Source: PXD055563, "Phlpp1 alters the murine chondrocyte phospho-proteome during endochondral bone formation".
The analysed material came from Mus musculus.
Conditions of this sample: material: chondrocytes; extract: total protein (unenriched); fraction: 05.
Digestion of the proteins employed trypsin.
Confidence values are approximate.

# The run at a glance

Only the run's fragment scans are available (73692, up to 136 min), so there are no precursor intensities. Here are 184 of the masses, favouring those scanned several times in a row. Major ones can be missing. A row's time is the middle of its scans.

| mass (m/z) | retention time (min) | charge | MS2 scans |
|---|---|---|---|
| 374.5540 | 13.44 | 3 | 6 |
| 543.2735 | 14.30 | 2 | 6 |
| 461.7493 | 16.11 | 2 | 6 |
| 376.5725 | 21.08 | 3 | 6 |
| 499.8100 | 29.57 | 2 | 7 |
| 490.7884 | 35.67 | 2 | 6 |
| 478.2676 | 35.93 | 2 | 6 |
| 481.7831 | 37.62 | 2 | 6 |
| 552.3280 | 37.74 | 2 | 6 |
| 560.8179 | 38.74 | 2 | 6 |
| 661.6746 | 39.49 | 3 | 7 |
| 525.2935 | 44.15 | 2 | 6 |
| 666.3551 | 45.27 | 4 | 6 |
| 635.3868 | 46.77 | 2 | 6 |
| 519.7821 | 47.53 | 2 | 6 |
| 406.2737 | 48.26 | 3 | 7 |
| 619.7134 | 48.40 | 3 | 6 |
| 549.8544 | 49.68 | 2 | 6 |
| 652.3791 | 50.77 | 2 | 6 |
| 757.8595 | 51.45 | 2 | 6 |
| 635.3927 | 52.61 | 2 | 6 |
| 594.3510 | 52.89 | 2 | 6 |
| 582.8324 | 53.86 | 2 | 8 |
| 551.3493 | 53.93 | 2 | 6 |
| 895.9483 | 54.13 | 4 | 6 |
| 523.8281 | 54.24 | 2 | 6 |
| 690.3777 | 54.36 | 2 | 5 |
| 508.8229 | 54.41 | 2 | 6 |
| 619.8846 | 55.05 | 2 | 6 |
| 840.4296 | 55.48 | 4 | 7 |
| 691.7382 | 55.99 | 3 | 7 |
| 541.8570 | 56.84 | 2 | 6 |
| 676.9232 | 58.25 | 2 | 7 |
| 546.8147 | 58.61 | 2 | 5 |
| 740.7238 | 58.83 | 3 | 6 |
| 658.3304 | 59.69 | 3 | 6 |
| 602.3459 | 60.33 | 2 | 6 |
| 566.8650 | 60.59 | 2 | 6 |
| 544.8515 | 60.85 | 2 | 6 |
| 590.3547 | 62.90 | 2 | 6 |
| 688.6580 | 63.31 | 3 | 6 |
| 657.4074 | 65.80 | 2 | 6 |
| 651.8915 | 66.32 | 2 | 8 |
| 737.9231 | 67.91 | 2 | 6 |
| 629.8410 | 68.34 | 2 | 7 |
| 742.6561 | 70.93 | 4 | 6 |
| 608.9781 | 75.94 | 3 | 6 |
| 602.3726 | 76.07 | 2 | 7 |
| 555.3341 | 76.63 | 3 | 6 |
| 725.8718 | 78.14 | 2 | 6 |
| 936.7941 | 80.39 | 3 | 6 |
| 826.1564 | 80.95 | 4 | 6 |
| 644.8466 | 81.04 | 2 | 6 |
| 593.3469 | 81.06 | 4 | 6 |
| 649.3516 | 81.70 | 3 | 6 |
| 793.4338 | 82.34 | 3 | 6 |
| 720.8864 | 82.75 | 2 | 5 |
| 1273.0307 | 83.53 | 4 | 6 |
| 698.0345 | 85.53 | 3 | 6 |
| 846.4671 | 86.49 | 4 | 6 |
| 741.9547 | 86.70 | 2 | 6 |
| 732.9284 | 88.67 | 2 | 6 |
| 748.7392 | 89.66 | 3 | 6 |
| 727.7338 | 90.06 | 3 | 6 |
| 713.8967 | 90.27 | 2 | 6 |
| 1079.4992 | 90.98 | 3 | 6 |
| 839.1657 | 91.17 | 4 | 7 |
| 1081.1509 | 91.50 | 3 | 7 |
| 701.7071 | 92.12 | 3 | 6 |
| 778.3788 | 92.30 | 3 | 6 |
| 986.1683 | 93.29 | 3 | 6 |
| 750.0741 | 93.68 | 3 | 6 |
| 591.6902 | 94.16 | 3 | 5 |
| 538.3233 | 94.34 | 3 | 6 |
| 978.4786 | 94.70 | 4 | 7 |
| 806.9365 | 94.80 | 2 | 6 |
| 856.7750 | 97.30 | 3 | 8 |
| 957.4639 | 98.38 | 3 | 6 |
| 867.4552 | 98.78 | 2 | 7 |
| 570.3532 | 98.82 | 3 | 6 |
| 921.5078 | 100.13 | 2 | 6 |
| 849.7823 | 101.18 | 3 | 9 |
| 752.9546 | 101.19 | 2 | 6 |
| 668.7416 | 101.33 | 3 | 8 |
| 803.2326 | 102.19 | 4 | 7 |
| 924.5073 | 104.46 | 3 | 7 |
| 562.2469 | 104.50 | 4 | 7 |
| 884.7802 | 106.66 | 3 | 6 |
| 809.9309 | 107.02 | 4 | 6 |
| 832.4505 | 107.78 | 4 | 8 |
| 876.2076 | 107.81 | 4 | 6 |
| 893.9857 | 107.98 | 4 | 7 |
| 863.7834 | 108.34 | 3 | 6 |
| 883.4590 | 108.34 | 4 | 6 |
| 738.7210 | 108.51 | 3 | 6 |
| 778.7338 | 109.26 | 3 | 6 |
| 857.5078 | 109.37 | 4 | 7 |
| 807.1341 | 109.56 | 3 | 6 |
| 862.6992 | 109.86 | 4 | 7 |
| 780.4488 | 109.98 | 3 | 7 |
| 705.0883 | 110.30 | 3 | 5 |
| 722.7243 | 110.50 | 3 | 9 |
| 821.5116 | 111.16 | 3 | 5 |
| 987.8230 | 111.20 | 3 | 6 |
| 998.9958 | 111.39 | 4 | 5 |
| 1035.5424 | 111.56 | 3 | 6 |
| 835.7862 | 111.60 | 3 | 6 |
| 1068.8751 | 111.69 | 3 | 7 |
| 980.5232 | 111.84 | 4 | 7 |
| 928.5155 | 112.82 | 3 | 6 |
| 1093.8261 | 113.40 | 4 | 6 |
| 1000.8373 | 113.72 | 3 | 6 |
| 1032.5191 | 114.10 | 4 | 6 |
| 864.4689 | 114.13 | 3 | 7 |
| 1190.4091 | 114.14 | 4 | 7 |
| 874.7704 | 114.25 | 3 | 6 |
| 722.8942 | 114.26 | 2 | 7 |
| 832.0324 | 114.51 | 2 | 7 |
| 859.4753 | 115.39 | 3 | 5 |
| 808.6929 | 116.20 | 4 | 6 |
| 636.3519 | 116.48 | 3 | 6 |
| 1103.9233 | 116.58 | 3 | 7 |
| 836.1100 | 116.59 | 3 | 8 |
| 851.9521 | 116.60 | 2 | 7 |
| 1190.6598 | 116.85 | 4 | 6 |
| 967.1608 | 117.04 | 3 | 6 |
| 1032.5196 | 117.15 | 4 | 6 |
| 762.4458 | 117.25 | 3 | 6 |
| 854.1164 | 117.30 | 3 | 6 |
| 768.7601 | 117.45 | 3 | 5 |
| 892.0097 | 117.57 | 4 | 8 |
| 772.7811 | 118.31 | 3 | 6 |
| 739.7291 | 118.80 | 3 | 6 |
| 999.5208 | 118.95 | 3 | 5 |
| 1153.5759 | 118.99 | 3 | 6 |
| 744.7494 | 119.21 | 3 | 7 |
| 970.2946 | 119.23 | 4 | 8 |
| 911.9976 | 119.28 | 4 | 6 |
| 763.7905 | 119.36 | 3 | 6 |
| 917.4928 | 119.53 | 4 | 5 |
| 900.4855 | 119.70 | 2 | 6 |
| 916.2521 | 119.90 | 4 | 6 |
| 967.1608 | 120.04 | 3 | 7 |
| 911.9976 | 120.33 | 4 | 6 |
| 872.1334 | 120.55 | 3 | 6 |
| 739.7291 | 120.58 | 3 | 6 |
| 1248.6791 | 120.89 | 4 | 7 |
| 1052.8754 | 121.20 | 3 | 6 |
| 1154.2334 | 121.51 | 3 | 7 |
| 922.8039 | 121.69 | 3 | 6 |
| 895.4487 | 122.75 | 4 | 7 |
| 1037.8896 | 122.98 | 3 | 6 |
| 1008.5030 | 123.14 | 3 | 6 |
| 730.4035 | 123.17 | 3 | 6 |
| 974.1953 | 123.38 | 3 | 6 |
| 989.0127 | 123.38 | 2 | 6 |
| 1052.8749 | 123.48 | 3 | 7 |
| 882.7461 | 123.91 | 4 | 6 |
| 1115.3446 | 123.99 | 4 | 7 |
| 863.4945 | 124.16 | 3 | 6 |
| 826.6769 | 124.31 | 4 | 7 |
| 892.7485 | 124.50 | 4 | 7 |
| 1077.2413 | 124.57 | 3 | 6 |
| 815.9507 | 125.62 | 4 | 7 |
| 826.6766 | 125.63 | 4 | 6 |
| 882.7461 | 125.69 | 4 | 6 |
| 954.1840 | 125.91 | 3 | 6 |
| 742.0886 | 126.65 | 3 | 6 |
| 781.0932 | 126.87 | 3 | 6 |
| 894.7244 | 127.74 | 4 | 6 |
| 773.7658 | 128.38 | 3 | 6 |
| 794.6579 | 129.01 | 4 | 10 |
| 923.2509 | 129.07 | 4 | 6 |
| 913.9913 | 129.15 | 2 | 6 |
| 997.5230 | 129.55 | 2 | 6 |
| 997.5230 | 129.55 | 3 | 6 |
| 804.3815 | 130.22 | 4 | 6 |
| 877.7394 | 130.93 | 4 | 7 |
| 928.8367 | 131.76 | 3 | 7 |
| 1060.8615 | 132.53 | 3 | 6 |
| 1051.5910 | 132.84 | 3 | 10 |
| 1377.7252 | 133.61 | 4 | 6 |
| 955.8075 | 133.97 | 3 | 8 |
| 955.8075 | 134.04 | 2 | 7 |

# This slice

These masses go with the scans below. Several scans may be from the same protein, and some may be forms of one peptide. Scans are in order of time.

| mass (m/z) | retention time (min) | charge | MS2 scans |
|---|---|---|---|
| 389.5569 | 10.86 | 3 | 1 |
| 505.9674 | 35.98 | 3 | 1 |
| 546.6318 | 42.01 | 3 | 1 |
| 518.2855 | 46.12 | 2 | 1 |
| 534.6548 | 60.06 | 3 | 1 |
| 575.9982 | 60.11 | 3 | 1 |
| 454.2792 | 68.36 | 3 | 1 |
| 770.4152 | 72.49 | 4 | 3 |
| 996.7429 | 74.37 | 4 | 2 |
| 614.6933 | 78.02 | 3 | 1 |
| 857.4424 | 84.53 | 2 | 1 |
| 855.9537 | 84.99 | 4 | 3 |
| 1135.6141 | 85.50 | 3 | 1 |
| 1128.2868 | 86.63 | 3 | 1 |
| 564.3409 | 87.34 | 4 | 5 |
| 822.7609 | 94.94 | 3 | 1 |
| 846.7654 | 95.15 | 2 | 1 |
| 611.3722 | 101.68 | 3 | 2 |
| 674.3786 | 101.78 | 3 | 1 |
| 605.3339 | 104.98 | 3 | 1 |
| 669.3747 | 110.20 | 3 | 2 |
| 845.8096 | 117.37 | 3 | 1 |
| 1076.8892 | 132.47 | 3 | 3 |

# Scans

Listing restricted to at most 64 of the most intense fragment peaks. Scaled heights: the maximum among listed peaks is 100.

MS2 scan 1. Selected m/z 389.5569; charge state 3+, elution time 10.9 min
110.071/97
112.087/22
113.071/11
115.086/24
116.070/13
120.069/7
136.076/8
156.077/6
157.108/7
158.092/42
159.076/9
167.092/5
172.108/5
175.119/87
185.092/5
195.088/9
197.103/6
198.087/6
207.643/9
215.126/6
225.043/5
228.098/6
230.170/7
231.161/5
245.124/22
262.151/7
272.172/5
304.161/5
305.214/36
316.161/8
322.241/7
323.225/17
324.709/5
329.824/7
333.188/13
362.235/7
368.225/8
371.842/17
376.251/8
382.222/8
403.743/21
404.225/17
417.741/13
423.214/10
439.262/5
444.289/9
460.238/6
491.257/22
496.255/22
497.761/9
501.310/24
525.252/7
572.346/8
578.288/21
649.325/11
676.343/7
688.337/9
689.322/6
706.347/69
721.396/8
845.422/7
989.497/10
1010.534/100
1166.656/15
ID: [+304.2071]-RGASSAASR (confidence 0.99)
Peaks accounted for:
m/z 175.12: y1
m/z 706.35: y8
m/z 158.09: y1-NH3
m/z 305.21: whole tag
m/z 501.31: b2-NH3
m/z 491.26: y5
m/z 112.09: imm(R-NH3)
m/z 245.12: y2-NH3
m/z 578.29: y6
m/z 404.23: y4
m/z 1166.66: prec
m/z 333.19: y3
m/z 417.74: b6++
m/z 649.33: y7
m/z 688.34: y8-H2O
m/z 316.16: y3-NH3
m/z 572.35: b3-NH3
m/z 382.22: b5++
m/z 262.15: y2
m/z 157.11: y1-H2O
m/z 689.32: y8-NH3
m/z 231.16: b1++

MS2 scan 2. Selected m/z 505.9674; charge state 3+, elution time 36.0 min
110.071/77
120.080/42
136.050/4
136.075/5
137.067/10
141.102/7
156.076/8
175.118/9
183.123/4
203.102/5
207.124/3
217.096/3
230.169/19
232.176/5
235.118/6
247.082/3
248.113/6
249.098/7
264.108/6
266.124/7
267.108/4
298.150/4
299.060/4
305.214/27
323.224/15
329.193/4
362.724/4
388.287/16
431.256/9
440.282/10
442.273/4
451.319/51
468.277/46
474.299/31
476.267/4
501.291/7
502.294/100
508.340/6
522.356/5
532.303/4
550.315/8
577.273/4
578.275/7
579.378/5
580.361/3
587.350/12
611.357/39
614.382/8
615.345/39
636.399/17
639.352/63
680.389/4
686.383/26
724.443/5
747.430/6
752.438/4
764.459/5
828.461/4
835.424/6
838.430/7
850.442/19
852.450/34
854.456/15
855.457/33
ID: [+304.2071]-AYRGQGQK[+304.2071] (confidence 0.90)
Peaks accounted for:
m/z 451.32: y1
m/z 305.21: whole tag
m/z 636.40: y3
m/z 747.43: y4-NH3
m/z 724.44: a4
m/z 579.38: y2
m/z 136.08: imm(Y)
m/z 764.46: y4
m/z 752.44: b4

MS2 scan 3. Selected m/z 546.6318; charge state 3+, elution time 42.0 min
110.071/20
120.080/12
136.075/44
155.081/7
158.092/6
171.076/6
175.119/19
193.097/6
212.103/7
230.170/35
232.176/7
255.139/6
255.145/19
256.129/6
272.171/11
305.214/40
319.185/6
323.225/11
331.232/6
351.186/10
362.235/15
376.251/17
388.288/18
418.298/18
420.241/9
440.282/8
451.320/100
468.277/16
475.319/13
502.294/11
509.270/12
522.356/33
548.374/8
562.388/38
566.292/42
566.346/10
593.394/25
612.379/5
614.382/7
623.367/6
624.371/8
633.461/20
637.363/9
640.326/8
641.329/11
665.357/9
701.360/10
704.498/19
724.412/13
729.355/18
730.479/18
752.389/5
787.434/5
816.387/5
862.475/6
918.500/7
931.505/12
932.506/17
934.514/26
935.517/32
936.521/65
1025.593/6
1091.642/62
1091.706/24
ID: [+304.2071]-GM[+15.9949]GYSTQAAK[+304.2071] (confidence 0.99)
Peaks accounted for:
m/z 451.32: y1
m/z 136.08: imm(Y)
m/z 566.29: b3
m/z 305.21: whole tag
m/z 522.36: y2
m/z 593.39: y3
m/z 729.36: b4
m/z 362.24: b1
m/z 509.27: b2
m/z 502.29: b3-CH4SO
m/z 701.36: a4
m/z 665.36: b4-CH4SO
m/z 752.39: b5-CH4SO
m/z 816.39: b5

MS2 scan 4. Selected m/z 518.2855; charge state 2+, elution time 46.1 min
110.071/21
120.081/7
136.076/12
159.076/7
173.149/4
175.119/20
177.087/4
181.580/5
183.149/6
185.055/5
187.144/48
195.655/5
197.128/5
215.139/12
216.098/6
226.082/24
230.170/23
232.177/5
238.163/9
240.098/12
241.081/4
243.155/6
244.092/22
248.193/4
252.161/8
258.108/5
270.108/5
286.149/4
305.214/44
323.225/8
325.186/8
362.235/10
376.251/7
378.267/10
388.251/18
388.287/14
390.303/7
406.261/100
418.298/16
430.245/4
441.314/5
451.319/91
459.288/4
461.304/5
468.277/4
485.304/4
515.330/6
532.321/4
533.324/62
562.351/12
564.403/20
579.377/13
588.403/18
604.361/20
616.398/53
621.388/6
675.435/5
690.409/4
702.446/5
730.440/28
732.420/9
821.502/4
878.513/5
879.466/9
ID: [+304.2071]-TPINEAS (confidence 0.85); anything else (confidence 0.15)
Peaks accounted for:
m/z 406.26: b1
m/z 616.40: b3
m/z 305.21: whole tag
m/z 730.44: b4
m/z 588.40: a3
m/z 378.27: a1
m/z 325.19: int. PIN
m/z 159.08: y2-H2O
m/z 702.45: a4
m/z 177.09: y2
m/z 485.30: b2-H2O

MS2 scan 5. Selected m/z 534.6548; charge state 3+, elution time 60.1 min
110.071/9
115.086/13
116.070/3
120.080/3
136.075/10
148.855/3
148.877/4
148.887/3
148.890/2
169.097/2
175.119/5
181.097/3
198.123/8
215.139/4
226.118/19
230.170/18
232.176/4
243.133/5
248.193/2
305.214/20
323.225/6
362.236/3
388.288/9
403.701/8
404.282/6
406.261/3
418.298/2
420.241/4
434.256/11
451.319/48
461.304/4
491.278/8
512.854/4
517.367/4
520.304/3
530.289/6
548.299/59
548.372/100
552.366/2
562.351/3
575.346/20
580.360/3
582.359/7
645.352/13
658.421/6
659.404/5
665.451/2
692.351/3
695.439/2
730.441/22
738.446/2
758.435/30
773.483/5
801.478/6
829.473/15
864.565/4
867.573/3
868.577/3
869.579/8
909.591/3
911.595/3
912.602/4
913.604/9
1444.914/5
ID: [+304.2071]-EGGPLAPQPK[+304.2071] (confidence 0.99)
Peaks accounted for:
m/z 548.37: y2
m/z 548.30: b3
m/z 451.32: y1
m/z 758.44: b5
m/z 730.44: a5
m/z 305.21: whole tag
m/z 226.12: int. PQ
m/z 829.47: b6
m/z 645.35: b4
m/z 434.26: b1
m/z 491.28: b2
m/z 198.12: int. PQ-CO
m/z 658.42: y3-H2O
m/z 530.29: b3-H2O
m/z 801.48: prec++
m/z 659.40: y3-NH3
m/z 773.48: y4
m/z 406.26: a1
m/z 520.30: a3
m/z 169.10: int. AP

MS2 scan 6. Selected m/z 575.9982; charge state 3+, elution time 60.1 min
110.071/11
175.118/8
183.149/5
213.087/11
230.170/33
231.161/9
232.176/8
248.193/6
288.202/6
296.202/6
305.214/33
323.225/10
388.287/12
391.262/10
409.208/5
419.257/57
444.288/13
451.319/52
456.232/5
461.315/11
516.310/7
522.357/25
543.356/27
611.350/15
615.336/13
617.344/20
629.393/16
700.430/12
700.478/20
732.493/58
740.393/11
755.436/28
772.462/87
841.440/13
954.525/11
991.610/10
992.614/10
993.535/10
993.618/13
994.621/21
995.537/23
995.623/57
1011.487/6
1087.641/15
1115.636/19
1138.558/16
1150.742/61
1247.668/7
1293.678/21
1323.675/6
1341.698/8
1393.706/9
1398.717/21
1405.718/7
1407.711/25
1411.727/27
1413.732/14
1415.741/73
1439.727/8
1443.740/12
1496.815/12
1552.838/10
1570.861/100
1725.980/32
ID: [+304.2071]-RVPDITEC[+57.0215]K[+304.2071] (confidence 0.99)
Peaks accounted for:
m/z 772.46: b4
m/z 451.32: y1
m/z 305.21: whole tag
m/z 1725.98: prec
m/z 755.44: b4-NH3
m/z 543.36: b2-NH3
m/z 1115.64: b7
m/z 1087.64: a7
m/z 611.35: y2
m/z 841.44: y4
m/z 740.39: y3
m/z 954.53: y5
m/z 461.32: b1
m/z 231.16: b1++
m/z 1247.67: y8-H2O

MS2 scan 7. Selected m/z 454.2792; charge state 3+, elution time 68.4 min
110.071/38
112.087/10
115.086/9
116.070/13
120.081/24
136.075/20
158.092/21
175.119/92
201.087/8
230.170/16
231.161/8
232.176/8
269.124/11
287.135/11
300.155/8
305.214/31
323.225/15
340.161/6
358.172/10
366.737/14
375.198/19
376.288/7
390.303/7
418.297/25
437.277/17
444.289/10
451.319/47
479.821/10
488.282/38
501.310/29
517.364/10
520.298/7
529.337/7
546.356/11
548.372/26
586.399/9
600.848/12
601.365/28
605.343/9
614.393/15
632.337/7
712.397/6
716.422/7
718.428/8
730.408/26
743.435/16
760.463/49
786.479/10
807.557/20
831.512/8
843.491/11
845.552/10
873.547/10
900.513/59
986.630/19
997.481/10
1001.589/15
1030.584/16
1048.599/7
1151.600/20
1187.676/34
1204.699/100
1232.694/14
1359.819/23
ID: [+304.2071]-RGLEILAER (confidence 0.99)
Peaks accounted for:
m/z 175.12: y1
m/z 900.51: y8
m/z 760.46: b4
m/z 488.28: y4
m/z 305.21: whole tag
m/z 501.31: b2-NH3
m/z 601.37: y5
m/z 730.41: y6
m/z 158.09: y1-NH3
m/z 375.20: y3
m/z 986.63: b6
m/z 437.28: b5++
m/z 743.44: b4-NH3
m/z 614.39: b3-NH3
m/z 287.14: y2-NH3
m/z 843.49: y7
m/z 358.17: y3-NH3
m/z 112.09: imm(R-NH3)
m/z 873.55: b5
m/z 845.55: a5
m/z 201.09: int. AE
m/z 231.16: b1++
m/z 300.16: int. GLE
m/z 529.34: b7++
m/z 712.40: y6-H2O

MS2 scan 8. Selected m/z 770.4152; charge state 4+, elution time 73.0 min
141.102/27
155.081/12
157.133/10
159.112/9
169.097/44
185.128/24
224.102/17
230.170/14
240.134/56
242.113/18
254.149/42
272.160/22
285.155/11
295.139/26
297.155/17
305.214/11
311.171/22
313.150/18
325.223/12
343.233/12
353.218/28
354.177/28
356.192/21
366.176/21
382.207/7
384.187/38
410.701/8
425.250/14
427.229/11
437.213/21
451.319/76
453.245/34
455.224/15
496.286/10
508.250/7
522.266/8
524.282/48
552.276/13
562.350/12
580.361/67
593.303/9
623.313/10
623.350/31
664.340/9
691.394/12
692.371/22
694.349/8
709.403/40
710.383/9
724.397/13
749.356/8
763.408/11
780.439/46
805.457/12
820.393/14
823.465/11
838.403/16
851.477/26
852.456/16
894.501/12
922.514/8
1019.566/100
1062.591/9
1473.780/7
ID: LASVPAGGAVAVSAAPGSAAPAAGSAPAAAEEK[+304.2071] (confidence 0.90)
Peaks accounted for:
m/z 1019.57: y7
m/z 451.32: y1
m/z 580.36: y2
m/z 240.13: int. AAP
m/z 780.44: y4
m/z 169.10: int. PA
m/z 254.15: b3-H2O
m/z 709.40: y3
m/z 384.19: int. PGSAA
m/z 453.25: y6-NH3++
m/z 354.18: int. PAGGA
m/z 353.22: b4-H2O
m/z 141.10: int. PA-CO
m/z 851.48: y5
m/z 185.13: b2
m/z 311.17: int. AAPA
m/z 272.16: b3
m/z 692.37: y3-NH3
m/z 242.11: int. PGS
m/z 313.15: int. APGS
m/z 224.10: int. PGS-H2O
m/z 297.16: int. AAPG
m/z 455.22: int. PAAGSA
m/z 724.40: b9
m/z 894.50: b11
m/z 562.35: y2-H2O
m/z 691.39: y3-H2O
m/z 155.08: int. PG
m/z 805.46: b10-H2O
m/z 285.16: int. GGAV
m/z 823.47: b10
m/z 763.41: y4-NH3
m/z 305.21: whole tag
m/z 157.13: a2
m/z 1062.59: b13-H2O
m/z 922.51: y6
m/z 382.21: y4-NH3++
m/z 1473.78: y13

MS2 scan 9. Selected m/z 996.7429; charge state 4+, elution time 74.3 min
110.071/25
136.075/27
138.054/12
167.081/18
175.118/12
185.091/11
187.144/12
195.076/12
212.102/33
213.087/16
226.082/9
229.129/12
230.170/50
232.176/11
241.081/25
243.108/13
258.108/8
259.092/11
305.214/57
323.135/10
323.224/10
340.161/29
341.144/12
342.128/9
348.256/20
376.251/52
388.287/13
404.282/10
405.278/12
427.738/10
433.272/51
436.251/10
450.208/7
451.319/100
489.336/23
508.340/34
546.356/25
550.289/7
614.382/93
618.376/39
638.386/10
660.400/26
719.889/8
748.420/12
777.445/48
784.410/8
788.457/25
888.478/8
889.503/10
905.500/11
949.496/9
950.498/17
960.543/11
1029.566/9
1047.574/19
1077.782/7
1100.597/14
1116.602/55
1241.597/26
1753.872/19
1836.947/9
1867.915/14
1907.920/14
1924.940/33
ID: [+304.2071]-QLNQTASAPNHTADNGVGAEEETLDPNQYYK[+304.2071] (confidence 0.99)
Peaks accounted for:
m/z 451.32: y1
m/z 614.38: y2
m/z 305.21: whole tag
m/z 1116.60: y6
m/z 433.27: b1
m/z 777.45: y3
m/z 212.10: int. PN
m/z 1924.94: b16
m/z 340.16: int. PNQ
m/z 136.08: imm(Y)
m/z 660.40: b3
m/z 788.46: b4
m/z 110.07: imm(H)
m/z 241.08: int. EE-H2O
m/z 546.36: b2
m/z 1753.87: b14
m/z 1047.57: b7
m/z 213.09: int. DP
m/z 1907.92: b16-NH3
m/z 1100.60: b8-H2O
m/z 1867.92: b15
m/z 243.11: int. NQ
m/z 405.28: a1
m/z 185.09: int. DP-CO
m/z 960.54: b6
m/z 905.50: y4
m/z 259.09: int. EE
m/z 889.50: b5
m/z 1029.57: b7-H2O
m/z 784.41: b12++
m/z 888.48: y4-NH3
m/z 258.11: int. GAE
m/z 450.21: int. PNHT
m/z 550.29: y6-NH3++

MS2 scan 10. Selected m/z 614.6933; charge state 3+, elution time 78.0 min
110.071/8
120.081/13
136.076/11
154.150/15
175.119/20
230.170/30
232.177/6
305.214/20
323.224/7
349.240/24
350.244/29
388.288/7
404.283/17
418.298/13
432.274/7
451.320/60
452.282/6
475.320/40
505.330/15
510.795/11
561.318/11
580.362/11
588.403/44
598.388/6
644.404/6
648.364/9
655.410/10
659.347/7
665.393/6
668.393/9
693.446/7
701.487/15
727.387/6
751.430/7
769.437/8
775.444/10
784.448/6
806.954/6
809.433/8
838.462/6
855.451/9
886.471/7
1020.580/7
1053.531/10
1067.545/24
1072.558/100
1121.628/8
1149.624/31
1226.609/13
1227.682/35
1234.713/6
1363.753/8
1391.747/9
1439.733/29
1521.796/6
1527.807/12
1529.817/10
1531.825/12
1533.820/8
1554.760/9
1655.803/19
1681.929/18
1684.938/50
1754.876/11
ID: [+304.2071]-RISMVEELEK[+304.2071] (confidence 0.90)
Peaks accounted for:
m/z 451.32: y1
m/z 1149.62: b7
m/z 305.21: whole tag
m/z 510.80: b6++
m/z 580.36: y2
m/z 775.44: b4-NH3
m/z 1391.75: b9
m/z 1121.63: a7
m/z 1363.75: y9-H2O
m/z 1020.58: b6
m/z 693.45: y3
m/z 644.40: b3-NH3

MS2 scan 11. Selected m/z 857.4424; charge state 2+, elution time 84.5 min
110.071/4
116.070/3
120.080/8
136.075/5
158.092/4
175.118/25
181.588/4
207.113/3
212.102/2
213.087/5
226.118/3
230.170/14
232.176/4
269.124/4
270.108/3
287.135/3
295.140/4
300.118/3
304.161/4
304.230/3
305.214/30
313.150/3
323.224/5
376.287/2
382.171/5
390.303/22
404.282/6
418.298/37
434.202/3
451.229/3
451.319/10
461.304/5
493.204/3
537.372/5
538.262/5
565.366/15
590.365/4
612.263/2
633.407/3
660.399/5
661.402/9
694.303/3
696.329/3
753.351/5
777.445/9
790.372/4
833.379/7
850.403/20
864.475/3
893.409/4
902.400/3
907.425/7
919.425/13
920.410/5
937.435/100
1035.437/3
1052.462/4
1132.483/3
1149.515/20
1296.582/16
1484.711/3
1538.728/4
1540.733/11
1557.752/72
ID: [+304.2071]-IFPDSPGGTSFER (confidence 0.99)
Peaks accounted for:
m/z 937.44: y9
m/z 418.30: b1
m/z 305.21: whole tag
m/z 175.12: y1
m/z 390.30: a1
m/z 1149.52: y11
m/z 850.40: y8
m/z 1296.58: y12
m/z 565.37: b2
m/z 919.43: y9-H2O
m/z 777.45: b4
m/z 120.08: imm(F)
m/z 833.38: y8-NH3
m/z 920.41: y9-NH3
m/z 213.09: int. PD
m/z 538.26: y4
m/z 537.37: a2
m/z 753.35: y7
m/z 1052.46: y10
m/z 158.09: y1-NH3
m/z 304.16: y2
m/z 864.48: b5
m/z 313.15: int. PGGT
m/z 1035.44: y10-NH3
m/z 300.12: int. PDS
m/z 1132.48: y11-NH3
m/z 696.33: y6
m/z 451.23: y3
m/z 434.20: y3-NH3
m/z 287.14: y2-NH3
m/z 212.10: int. PGG

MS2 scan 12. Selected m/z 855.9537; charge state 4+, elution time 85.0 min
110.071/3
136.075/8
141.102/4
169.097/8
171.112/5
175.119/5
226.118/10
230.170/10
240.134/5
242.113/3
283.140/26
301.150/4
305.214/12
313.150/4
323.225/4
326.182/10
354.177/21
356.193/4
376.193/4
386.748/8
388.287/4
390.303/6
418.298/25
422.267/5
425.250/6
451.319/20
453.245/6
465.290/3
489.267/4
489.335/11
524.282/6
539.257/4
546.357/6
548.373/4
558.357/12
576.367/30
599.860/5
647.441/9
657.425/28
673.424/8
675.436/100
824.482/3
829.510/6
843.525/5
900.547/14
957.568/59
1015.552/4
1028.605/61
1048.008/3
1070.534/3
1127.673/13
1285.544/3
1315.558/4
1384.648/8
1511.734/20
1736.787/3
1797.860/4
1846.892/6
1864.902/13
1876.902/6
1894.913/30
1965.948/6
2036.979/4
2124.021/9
ID: [+304.2071]-LASVPAGGAVAVSAAPGSAAPAAGSAPAAAEEK[+304.2071], carrying a calcium ion in place of two protons (+37.947 Da) at an undetermined site (confidence 0.90)
Peaks accounted for:
m/z 675.44: b4
m/z 1028.61: b9
m/z 957.57: b8
m/z 1894.91: y18
m/z 576.37: b3
m/z 657.43: b4-H2O
m/z 283.14: int. PAGG
m/z 418.30: b1
m/z 354.18: int. PAGGA
m/z 451.32: y1
m/z 1511.73: y13
m/z 900.55: b7
m/z 1127.67: b10
m/z 558.36: b3-H2O
m/z 305.21: whole tag
m/z 489.34: b2
m/z 226.12: int. PAG
m/z 2124.02: y21
m/z 647.44: a4
m/z 169.10: int. PA
m/z 453.25: int. PAGGAV
m/z 1876.90: y18-H2O
m/z 1965.95: y19
m/z 390.30: a1
m/z 843.53: b6
m/z 240.13: int. AAP
m/z 171.11: int. AV
m/z 1797.86: y17
m/z 2036.98: y20
m/z 141.10: int. PA-CO
m/z 313.15: int. APGS
m/z 548.37: a3
m/z 242.11: int. PGS

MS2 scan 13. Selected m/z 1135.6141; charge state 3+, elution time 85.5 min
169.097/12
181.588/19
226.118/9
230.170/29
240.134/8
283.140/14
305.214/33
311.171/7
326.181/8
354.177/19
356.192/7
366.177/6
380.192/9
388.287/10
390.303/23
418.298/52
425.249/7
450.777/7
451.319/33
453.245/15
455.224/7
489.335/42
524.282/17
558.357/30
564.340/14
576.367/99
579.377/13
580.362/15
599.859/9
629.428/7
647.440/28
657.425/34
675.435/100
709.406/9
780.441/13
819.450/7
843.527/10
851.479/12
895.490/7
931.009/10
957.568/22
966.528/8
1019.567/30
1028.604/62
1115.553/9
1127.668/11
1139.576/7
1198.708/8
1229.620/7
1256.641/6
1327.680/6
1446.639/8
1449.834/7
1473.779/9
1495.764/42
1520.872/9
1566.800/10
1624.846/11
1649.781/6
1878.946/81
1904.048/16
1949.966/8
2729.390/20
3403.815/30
ID: no peptide assigned

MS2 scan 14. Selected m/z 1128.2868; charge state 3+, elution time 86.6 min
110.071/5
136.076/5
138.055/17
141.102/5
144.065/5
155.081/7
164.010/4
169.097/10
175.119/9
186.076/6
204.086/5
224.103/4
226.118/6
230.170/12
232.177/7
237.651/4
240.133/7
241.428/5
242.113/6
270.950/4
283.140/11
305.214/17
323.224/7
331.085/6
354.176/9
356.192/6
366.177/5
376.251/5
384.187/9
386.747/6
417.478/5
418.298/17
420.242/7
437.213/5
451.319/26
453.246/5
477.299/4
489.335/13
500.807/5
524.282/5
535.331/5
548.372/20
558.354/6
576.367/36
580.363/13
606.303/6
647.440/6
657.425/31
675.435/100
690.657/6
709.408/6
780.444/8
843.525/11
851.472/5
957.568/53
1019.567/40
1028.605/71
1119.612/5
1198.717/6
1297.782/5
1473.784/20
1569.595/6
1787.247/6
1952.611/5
Compared with scan 8, the neutral mass is about 304.21 Da heavier. The peaks in common include that scan's y1, y2, y3, y4, y5, y7 and y13. Moved by the same mass: that scan's b2 to 489.34, b3 to 576.37, b9 to 1028.61, b11 to 1198.72.
ID: [+304.2071]-LASVPAGGAVAVSAAPGSAAPAAGSAPAAAEEK[+304.2071] (confidence 0.99)
Peaks accounted for:
m/z 675.44: b4
m/z 1028.61: b9
m/z 957.57: b8
m/z 1019.57: y7
m/z 576.37: b3
m/z 657.43: b4-H2O
m/z 451.32: y1
m/z 1473.78: y13
m/z 548.37: a3
m/z 418.30: b1
m/z 305.21: whole tag
m/z 580.36: y2
m/z 489.34: b2
m/z 283.14: int. PAGG
m/z 843.53: b6
m/z 169.10: int. PA
m/z 354.18: int. PAGGA
m/z 384.19: int. PGSAA
m/z 780.44: y4
m/z 240.13: int. AAP
m/z 155.08: int. PG
m/z 709.41: y3
m/z 647.44: a4
m/z 226.12: int. PAG
m/z 242.11: int. PGS
m/z 558.35: b3-H2O
m/z 1198.72: b11
m/z 453.25: y6-NH3++
m/z 851.47: y5
m/z 141.10: int. PA-CO
m/z 1297.78: b12
m/z 224.10: int. PGS-H2O

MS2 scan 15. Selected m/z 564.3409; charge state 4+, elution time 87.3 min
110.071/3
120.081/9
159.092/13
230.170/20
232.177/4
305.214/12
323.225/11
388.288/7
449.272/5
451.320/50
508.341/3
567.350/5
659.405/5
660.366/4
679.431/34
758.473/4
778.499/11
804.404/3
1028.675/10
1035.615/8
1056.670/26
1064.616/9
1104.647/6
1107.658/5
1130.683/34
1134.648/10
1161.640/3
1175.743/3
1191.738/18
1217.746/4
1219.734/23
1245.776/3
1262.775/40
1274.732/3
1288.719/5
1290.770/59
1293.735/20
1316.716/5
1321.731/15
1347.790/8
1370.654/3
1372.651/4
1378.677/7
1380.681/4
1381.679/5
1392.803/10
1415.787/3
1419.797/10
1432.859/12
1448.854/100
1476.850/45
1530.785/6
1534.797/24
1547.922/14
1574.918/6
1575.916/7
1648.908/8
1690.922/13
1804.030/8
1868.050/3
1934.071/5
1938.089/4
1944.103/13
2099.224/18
ID: not identified

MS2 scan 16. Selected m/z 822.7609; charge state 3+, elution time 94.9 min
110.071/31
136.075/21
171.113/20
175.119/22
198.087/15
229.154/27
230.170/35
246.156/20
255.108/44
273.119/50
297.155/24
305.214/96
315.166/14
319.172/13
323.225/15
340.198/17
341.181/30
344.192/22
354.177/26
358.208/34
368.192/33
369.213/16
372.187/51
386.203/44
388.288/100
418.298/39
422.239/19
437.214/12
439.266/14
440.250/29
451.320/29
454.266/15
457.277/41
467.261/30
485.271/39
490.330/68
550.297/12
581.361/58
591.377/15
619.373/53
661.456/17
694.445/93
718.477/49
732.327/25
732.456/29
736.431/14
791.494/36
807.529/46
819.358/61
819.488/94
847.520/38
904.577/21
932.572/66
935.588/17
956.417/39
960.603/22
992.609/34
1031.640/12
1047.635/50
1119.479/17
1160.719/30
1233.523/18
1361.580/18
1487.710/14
ID: [+304.2071]-LYLLQGIQNYHSGNGEEAR (confidence 0.99)
Peaks accounted for:
m/z 305.21: whole tag
m/z 694.45: b3
m/z 819.36: y8
m/z 581.36: b2
m/z 807.53: b4
m/z 956.42: y9
m/z 418.30: b1
m/z 992.61: b6
m/z 110.07: imm(H)
m/z 732.33: y7
m/z 175.12: y1
m/z 136.08: imm(Y)
m/z 246.16: y2
m/z 1361.58: y12
m/z 1233.52: y11
m/z 935.59: b5
m/z 1119.48: y10

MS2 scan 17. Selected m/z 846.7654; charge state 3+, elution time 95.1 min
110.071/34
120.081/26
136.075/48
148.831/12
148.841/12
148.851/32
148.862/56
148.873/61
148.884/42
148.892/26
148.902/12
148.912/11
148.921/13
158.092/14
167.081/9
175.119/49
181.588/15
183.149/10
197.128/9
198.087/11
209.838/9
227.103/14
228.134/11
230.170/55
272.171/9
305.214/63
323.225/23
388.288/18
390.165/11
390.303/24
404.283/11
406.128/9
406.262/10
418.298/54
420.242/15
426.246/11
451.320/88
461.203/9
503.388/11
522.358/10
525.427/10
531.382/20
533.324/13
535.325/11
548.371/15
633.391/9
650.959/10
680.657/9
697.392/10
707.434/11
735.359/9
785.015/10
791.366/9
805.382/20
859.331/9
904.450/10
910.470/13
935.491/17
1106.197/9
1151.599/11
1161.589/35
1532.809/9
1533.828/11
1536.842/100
ID: unknown

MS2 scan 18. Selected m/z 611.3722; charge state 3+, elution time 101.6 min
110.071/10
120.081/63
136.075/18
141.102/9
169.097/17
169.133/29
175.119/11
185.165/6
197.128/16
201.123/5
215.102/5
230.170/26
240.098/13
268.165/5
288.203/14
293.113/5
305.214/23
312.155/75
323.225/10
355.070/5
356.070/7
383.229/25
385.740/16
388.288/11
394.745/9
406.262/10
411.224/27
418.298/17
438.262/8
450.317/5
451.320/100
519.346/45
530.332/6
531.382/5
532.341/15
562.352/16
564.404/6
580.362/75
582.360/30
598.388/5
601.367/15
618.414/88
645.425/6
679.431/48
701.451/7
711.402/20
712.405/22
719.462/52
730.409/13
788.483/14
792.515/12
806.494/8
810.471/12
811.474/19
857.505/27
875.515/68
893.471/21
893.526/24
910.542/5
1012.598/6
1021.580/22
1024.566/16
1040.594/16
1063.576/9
ID: [+304.2071]-TLVTSSFLVEK[+304.2071] (confidence 0.99)
Peaks accounted for:
m/z 451.32: y1
m/z 618.41: b3
m/z 580.36: y2
m/z 875.52: b6-H2O
m/z 120.08: imm(F)
m/z 719.46: b4
m/z 679.43: y3
m/z 519.35: b2
m/z 893.53: b6
m/z 305.21: whole tag
m/z 1040.59: b7
m/z 562.35: y2-H2O
m/z 788.48: b5-H2O
m/z 792.52: y4
m/z 406.26: b1
m/z 806.49: b5
m/z 701.45: b4-H2O
m/z 1012.60: a7
m/z 201.12: int. VT

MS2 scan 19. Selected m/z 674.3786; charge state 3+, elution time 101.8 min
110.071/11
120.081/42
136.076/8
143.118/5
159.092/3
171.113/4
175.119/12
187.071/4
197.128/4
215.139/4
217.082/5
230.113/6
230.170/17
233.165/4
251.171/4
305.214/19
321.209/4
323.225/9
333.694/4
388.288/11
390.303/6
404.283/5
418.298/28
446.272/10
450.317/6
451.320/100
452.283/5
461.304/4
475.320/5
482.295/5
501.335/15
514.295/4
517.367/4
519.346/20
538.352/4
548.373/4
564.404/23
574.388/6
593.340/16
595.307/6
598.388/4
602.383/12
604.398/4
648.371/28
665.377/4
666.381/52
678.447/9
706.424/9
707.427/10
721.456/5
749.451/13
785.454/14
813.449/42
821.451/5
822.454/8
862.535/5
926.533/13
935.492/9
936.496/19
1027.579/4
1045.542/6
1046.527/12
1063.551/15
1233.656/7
ID: [+304.2071]-LTM[+15.9949]FLTDSNNIK[+304.2071] (confidence 0.99)
Peaks accounted for:
m/z 451.32: y1
m/z 666.38: b3
m/z 813.45: b4
m/z 120.08: imm(F)
m/z 648.37: b3-H2O
m/z 418.30: b1
m/z 564.40: y2
m/z 519.35: b2
m/z 305.21: whole tag
m/z 501.34: b2-H2O
m/z 785.45: a4
m/z 749.45: b4-CH4SO
m/z 926.53: b5
m/z 602.38: b3-CH4SO
m/z 678.45: y3
m/z 390.30: a1
m/z 862.54: b5-CH4SO
m/z 217.08: int. TD
m/z 215.14: int. LT
m/z 1027.58: b6
m/z 197.13: int. LT-H2O

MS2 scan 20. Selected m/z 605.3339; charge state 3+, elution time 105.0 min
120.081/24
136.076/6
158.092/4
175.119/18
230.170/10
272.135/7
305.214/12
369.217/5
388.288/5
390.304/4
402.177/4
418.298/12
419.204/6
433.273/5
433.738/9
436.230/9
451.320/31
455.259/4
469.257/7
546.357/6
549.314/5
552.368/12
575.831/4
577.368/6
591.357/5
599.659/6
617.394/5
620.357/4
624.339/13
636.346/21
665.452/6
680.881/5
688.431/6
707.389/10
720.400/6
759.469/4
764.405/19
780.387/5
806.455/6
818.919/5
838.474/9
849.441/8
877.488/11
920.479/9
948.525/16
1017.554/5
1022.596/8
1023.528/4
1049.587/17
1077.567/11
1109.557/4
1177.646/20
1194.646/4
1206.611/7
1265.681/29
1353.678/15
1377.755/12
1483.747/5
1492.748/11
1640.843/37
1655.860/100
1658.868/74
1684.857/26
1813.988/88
ID: [+304.2071]-RFEEALQSIFNR (confidence 0.99)
Peaks accounted for:
m/z 1813.99: prec
m/z 1265.68: b8
m/z 120.08: imm(F)
m/z 636.35: y5
m/z 764.41: y6
m/z 175.12: y1
m/z 948.53: y8
m/z 1353.68: y11
m/z 624.34: b8-H2O++
m/z 305.21: whole tag
m/z 877.49: y7
m/z 1077.57: y9
m/z 920.48: b5-NH3
m/z 433.74: b4++
m/z 436.23: y3
m/z 849.44: b4-NH3
m/z 272.14: y2-NH3
m/z 469.26: b5++
m/z 1206.61: y10
m/z 419.20: y3-NH3
m/z 720.40: b3-NH3
m/z 599.66: prec-NH3+++
m/z 549.31: y4
m/z 591.36: b2-NH3
m/z 680.88: b9-H2O++
m/z 369.22: b3++
m/z 158.09: y1-NH3

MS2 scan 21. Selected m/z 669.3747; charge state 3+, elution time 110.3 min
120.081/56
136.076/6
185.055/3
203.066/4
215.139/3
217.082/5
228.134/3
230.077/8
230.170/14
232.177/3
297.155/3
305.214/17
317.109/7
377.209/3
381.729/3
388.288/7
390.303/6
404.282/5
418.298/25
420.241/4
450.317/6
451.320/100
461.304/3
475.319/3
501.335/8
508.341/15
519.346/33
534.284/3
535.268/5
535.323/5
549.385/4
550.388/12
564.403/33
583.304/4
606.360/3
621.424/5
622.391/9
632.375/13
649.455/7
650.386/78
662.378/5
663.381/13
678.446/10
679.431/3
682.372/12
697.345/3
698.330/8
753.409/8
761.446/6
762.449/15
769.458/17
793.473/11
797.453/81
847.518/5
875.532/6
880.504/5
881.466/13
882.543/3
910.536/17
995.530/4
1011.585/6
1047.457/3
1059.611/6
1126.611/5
Relative to scan 19, this peptide measures about 15.01 Da lighter. Shared peaks include that scan's b1, b2, y1, y2 and y3.
ID: [+304.2071]-LTMFLTDSN[+0.9840]NIK[+304.2071] (confidence 0.60); [+304.2071]-LTMFLTDSNN[+0.9840]IK[+304.2071] (confidence 0.35)
Peaks accounted for, taking the likeliest candidate:
m/z 451.32: y1
m/z 797.45: b4
m/z 650.39: b3
m/z 120.08: imm(F)
m/z 564.40: y2
m/z 519.35: b2
m/z 418.30: b1
m/z 769.46: a4
m/z 305.21: whole tag
m/z 910.54: b5
m/z 632.38: b3-H2O
m/z 793.47: y4
m/z 678.45: y3
m/z 622.39: a3
m/z 230.08: int. N[+0.9840]N
m/z 501.34: b2-H2O
m/z 317.11: int. SN[+0.9840]N
m/z 390.30: a1
m/z 1011.59: b6
m/z 880.50: y5
m/z 217.08: int. TD
m/z 1126.61: b7
m/z 995.53: y6
m/z 203.07: int. DS
m/z 882.54: a5
m/z 215.14: int. LT
m/z 228.13: int. NI
m/z 185.06: int. DS-H2O

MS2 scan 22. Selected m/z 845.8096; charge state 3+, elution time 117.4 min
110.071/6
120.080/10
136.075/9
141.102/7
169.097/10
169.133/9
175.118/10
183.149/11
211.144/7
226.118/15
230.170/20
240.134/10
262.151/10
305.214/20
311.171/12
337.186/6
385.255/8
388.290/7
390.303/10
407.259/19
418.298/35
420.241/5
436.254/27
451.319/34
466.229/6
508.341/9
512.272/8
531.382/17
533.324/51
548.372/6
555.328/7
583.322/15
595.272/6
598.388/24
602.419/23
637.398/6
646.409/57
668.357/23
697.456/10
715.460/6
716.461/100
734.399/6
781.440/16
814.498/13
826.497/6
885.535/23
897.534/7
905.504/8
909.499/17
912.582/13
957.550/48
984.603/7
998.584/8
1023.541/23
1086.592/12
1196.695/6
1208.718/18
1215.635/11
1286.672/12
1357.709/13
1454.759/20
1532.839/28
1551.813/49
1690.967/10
ID: [+304.2071]-LDIPAAVPPAAEEPSFLQPLR (confidence 0.99)
Peaks accounted for:
m/z 646.41: b3
m/z 533.32: b2
m/z 1551.81: y14
m/z 957.55: y8
m/z 418.30: b1
m/z 436.25: int. PAAVP
m/z 885.54: b6
m/z 305.21: whole tag
m/z 1454.76: y13
m/z 814.50: b5
m/z 1357.71: y12
m/z 1286.67: y11
m/z 1086.59: y9
m/z 1215.64: y10
m/z 240.13: int. PAA
m/z 390.30: a1
m/z 120.08: imm(F)
m/z 175.12: y1
m/z 385.26: y3
m/z 984.60: b7
m/z 337.19: int. PPAA
m/z 466.23: int. PPAAE
m/z 595.27: int. PPAAEE

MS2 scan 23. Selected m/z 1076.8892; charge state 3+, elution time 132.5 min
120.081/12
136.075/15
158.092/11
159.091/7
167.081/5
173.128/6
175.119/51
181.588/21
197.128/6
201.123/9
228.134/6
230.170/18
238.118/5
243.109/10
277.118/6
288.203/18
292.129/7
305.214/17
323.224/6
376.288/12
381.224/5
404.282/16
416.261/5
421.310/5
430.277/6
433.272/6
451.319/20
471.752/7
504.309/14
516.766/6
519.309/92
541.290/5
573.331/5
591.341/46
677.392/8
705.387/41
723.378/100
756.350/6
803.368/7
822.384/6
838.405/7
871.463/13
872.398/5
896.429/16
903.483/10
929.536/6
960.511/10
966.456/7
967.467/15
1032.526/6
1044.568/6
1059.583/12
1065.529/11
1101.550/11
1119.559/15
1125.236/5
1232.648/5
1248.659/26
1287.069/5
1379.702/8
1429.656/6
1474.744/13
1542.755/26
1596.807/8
ID: [+304.2071]-QASPSQESINQLVYMGFDTVVAEAALR (confidence 0.99)
Peaks accounted for:
m/z 175.12: y1
m/z 591.34: b3
m/z 1248.66: y12
m/z 1542.76: y14
m/z 288.20: y2
m/z 305.21: whole tag
m/z 136.08: imm(Y)
m/z 1119.56: b8
m/z 504.31: b2
m/z 1474.74: b11
m/z 120.08: imm(F)
m/z 158.09: y1-NH3
m/z 1101.55: b8-H2O
m/z 903.48: b6
m/z 1379.70: y13
m/z 1044.57: y10
m/z 430.28: y4
m/z 929.54: y9
m/z 433.27: b1
m/z 1032.53: b7
m/z 573.33: b3-H2O
m/z 1232.65: b9

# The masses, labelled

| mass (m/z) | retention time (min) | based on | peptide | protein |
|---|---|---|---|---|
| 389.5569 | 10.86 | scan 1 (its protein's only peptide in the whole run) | [+304.2071]-RGASSAASR | Uncharacterized protein C19orf47 homolog (Q8R3Y5) (rests on one peptide) |
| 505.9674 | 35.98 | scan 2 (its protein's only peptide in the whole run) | [+304.2071]-AYRGQGQK[+304.2071] | Snrpe (rests on one peptide) |
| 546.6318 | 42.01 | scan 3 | [+304.2071]-GM[+15.9949]GYSTQAAK[+304.2071] | Nub1 |
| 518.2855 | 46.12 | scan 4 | [+304.2071]-TPINEAS | Slc35f6 |
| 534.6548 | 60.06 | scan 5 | [+304.2071]-EGGPLAPQPK[+304.2071] | Rhbdf1 |
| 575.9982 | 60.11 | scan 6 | [+304.2071]-RVPDITEC[+57.0215]K[+304.2071] | Ndufb10 |
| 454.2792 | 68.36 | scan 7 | [+304.2071]-RGLEILAER | Nub1 |
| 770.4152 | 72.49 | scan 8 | LASVPAGGAVAVSAAPGSAAPAAGSAPAAAEEK[+304.2071] | Rplp2 |
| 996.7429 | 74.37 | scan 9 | [+304.2071]-QLNQTASAPNHTADNGVGAEEETLDPNQYYK[+304.2071] | Kars1 |
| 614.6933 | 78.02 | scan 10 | [+304.2071]-RISMVEELEK[+304.2071] | Kars1 |
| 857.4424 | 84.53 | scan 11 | [+304.2071]-IFPDSPGGTSFER | Ndufb9 |
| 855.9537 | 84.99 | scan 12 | [+304.2071]-LASVPAGGAVAVSAAPGSAAPAAGSAPAAAEEK[+304.2071], carrying a calcium ion in place of two protons (+37.947 Da) at an undetermined site | Rplp2 |
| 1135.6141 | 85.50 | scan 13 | unassigned | - |
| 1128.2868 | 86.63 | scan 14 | [+304.2071]-LASVPAGGAVAVSAAPGSAAPAAGSAPAAAEEK[+304.2071] | Rplp2 |
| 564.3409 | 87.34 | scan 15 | unassigned | - |
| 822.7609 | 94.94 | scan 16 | [+304.2071]-LYLLQGIQNYHSGNGEEAR | Nub1 |
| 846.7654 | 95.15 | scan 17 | unassigned | - |
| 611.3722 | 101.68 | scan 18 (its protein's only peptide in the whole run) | [+304.2071]-TLVTSSFLVEK[+304.2071] | Stat6 (rests on one peptide) |
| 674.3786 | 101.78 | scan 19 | [+304.2071]-LTM[+15.9949]FLTDSNNIK[+304.2071] | Kars1 |
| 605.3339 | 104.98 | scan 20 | [+304.2071]-RFEEALQSIFNR | Myo1d |
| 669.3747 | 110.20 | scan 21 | [+304.2071]-LTMFLTDSN[+0.9840]NIK[+304.2071] (site uncertain) | Kars1 |
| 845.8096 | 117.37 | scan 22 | [+304.2071]-LDIPAAVPPAAEEPSFLQPLR | Rhbdf1 |
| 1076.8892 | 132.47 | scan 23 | [+304.2071]-QASPSQESINQLVYMGFDTVVAEAALR | Nub1 |

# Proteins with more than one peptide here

- Scans 3, 7, 16 and 23: 4 peptides of NEDD8 ultimate buster 1 (Nub1, P54729). These scans cover residues 192-200, 341-359, 440-449 and 486-512 of its 614 residues.
- Scans 5 and 22: 2 peptides of Inactive rhomboid protein 1 (Rhbdf1, Q6PIX5). These scans cover residues 22-42 and 329-338 of its 856 residues.
- Scans 9, 10, 19 and 21: 3 peptides of Lysine--tRNA ligase (Kars1, Q99MN1). These scans cover residues 46-76, 391-400 and 552-563 of its 595 residues.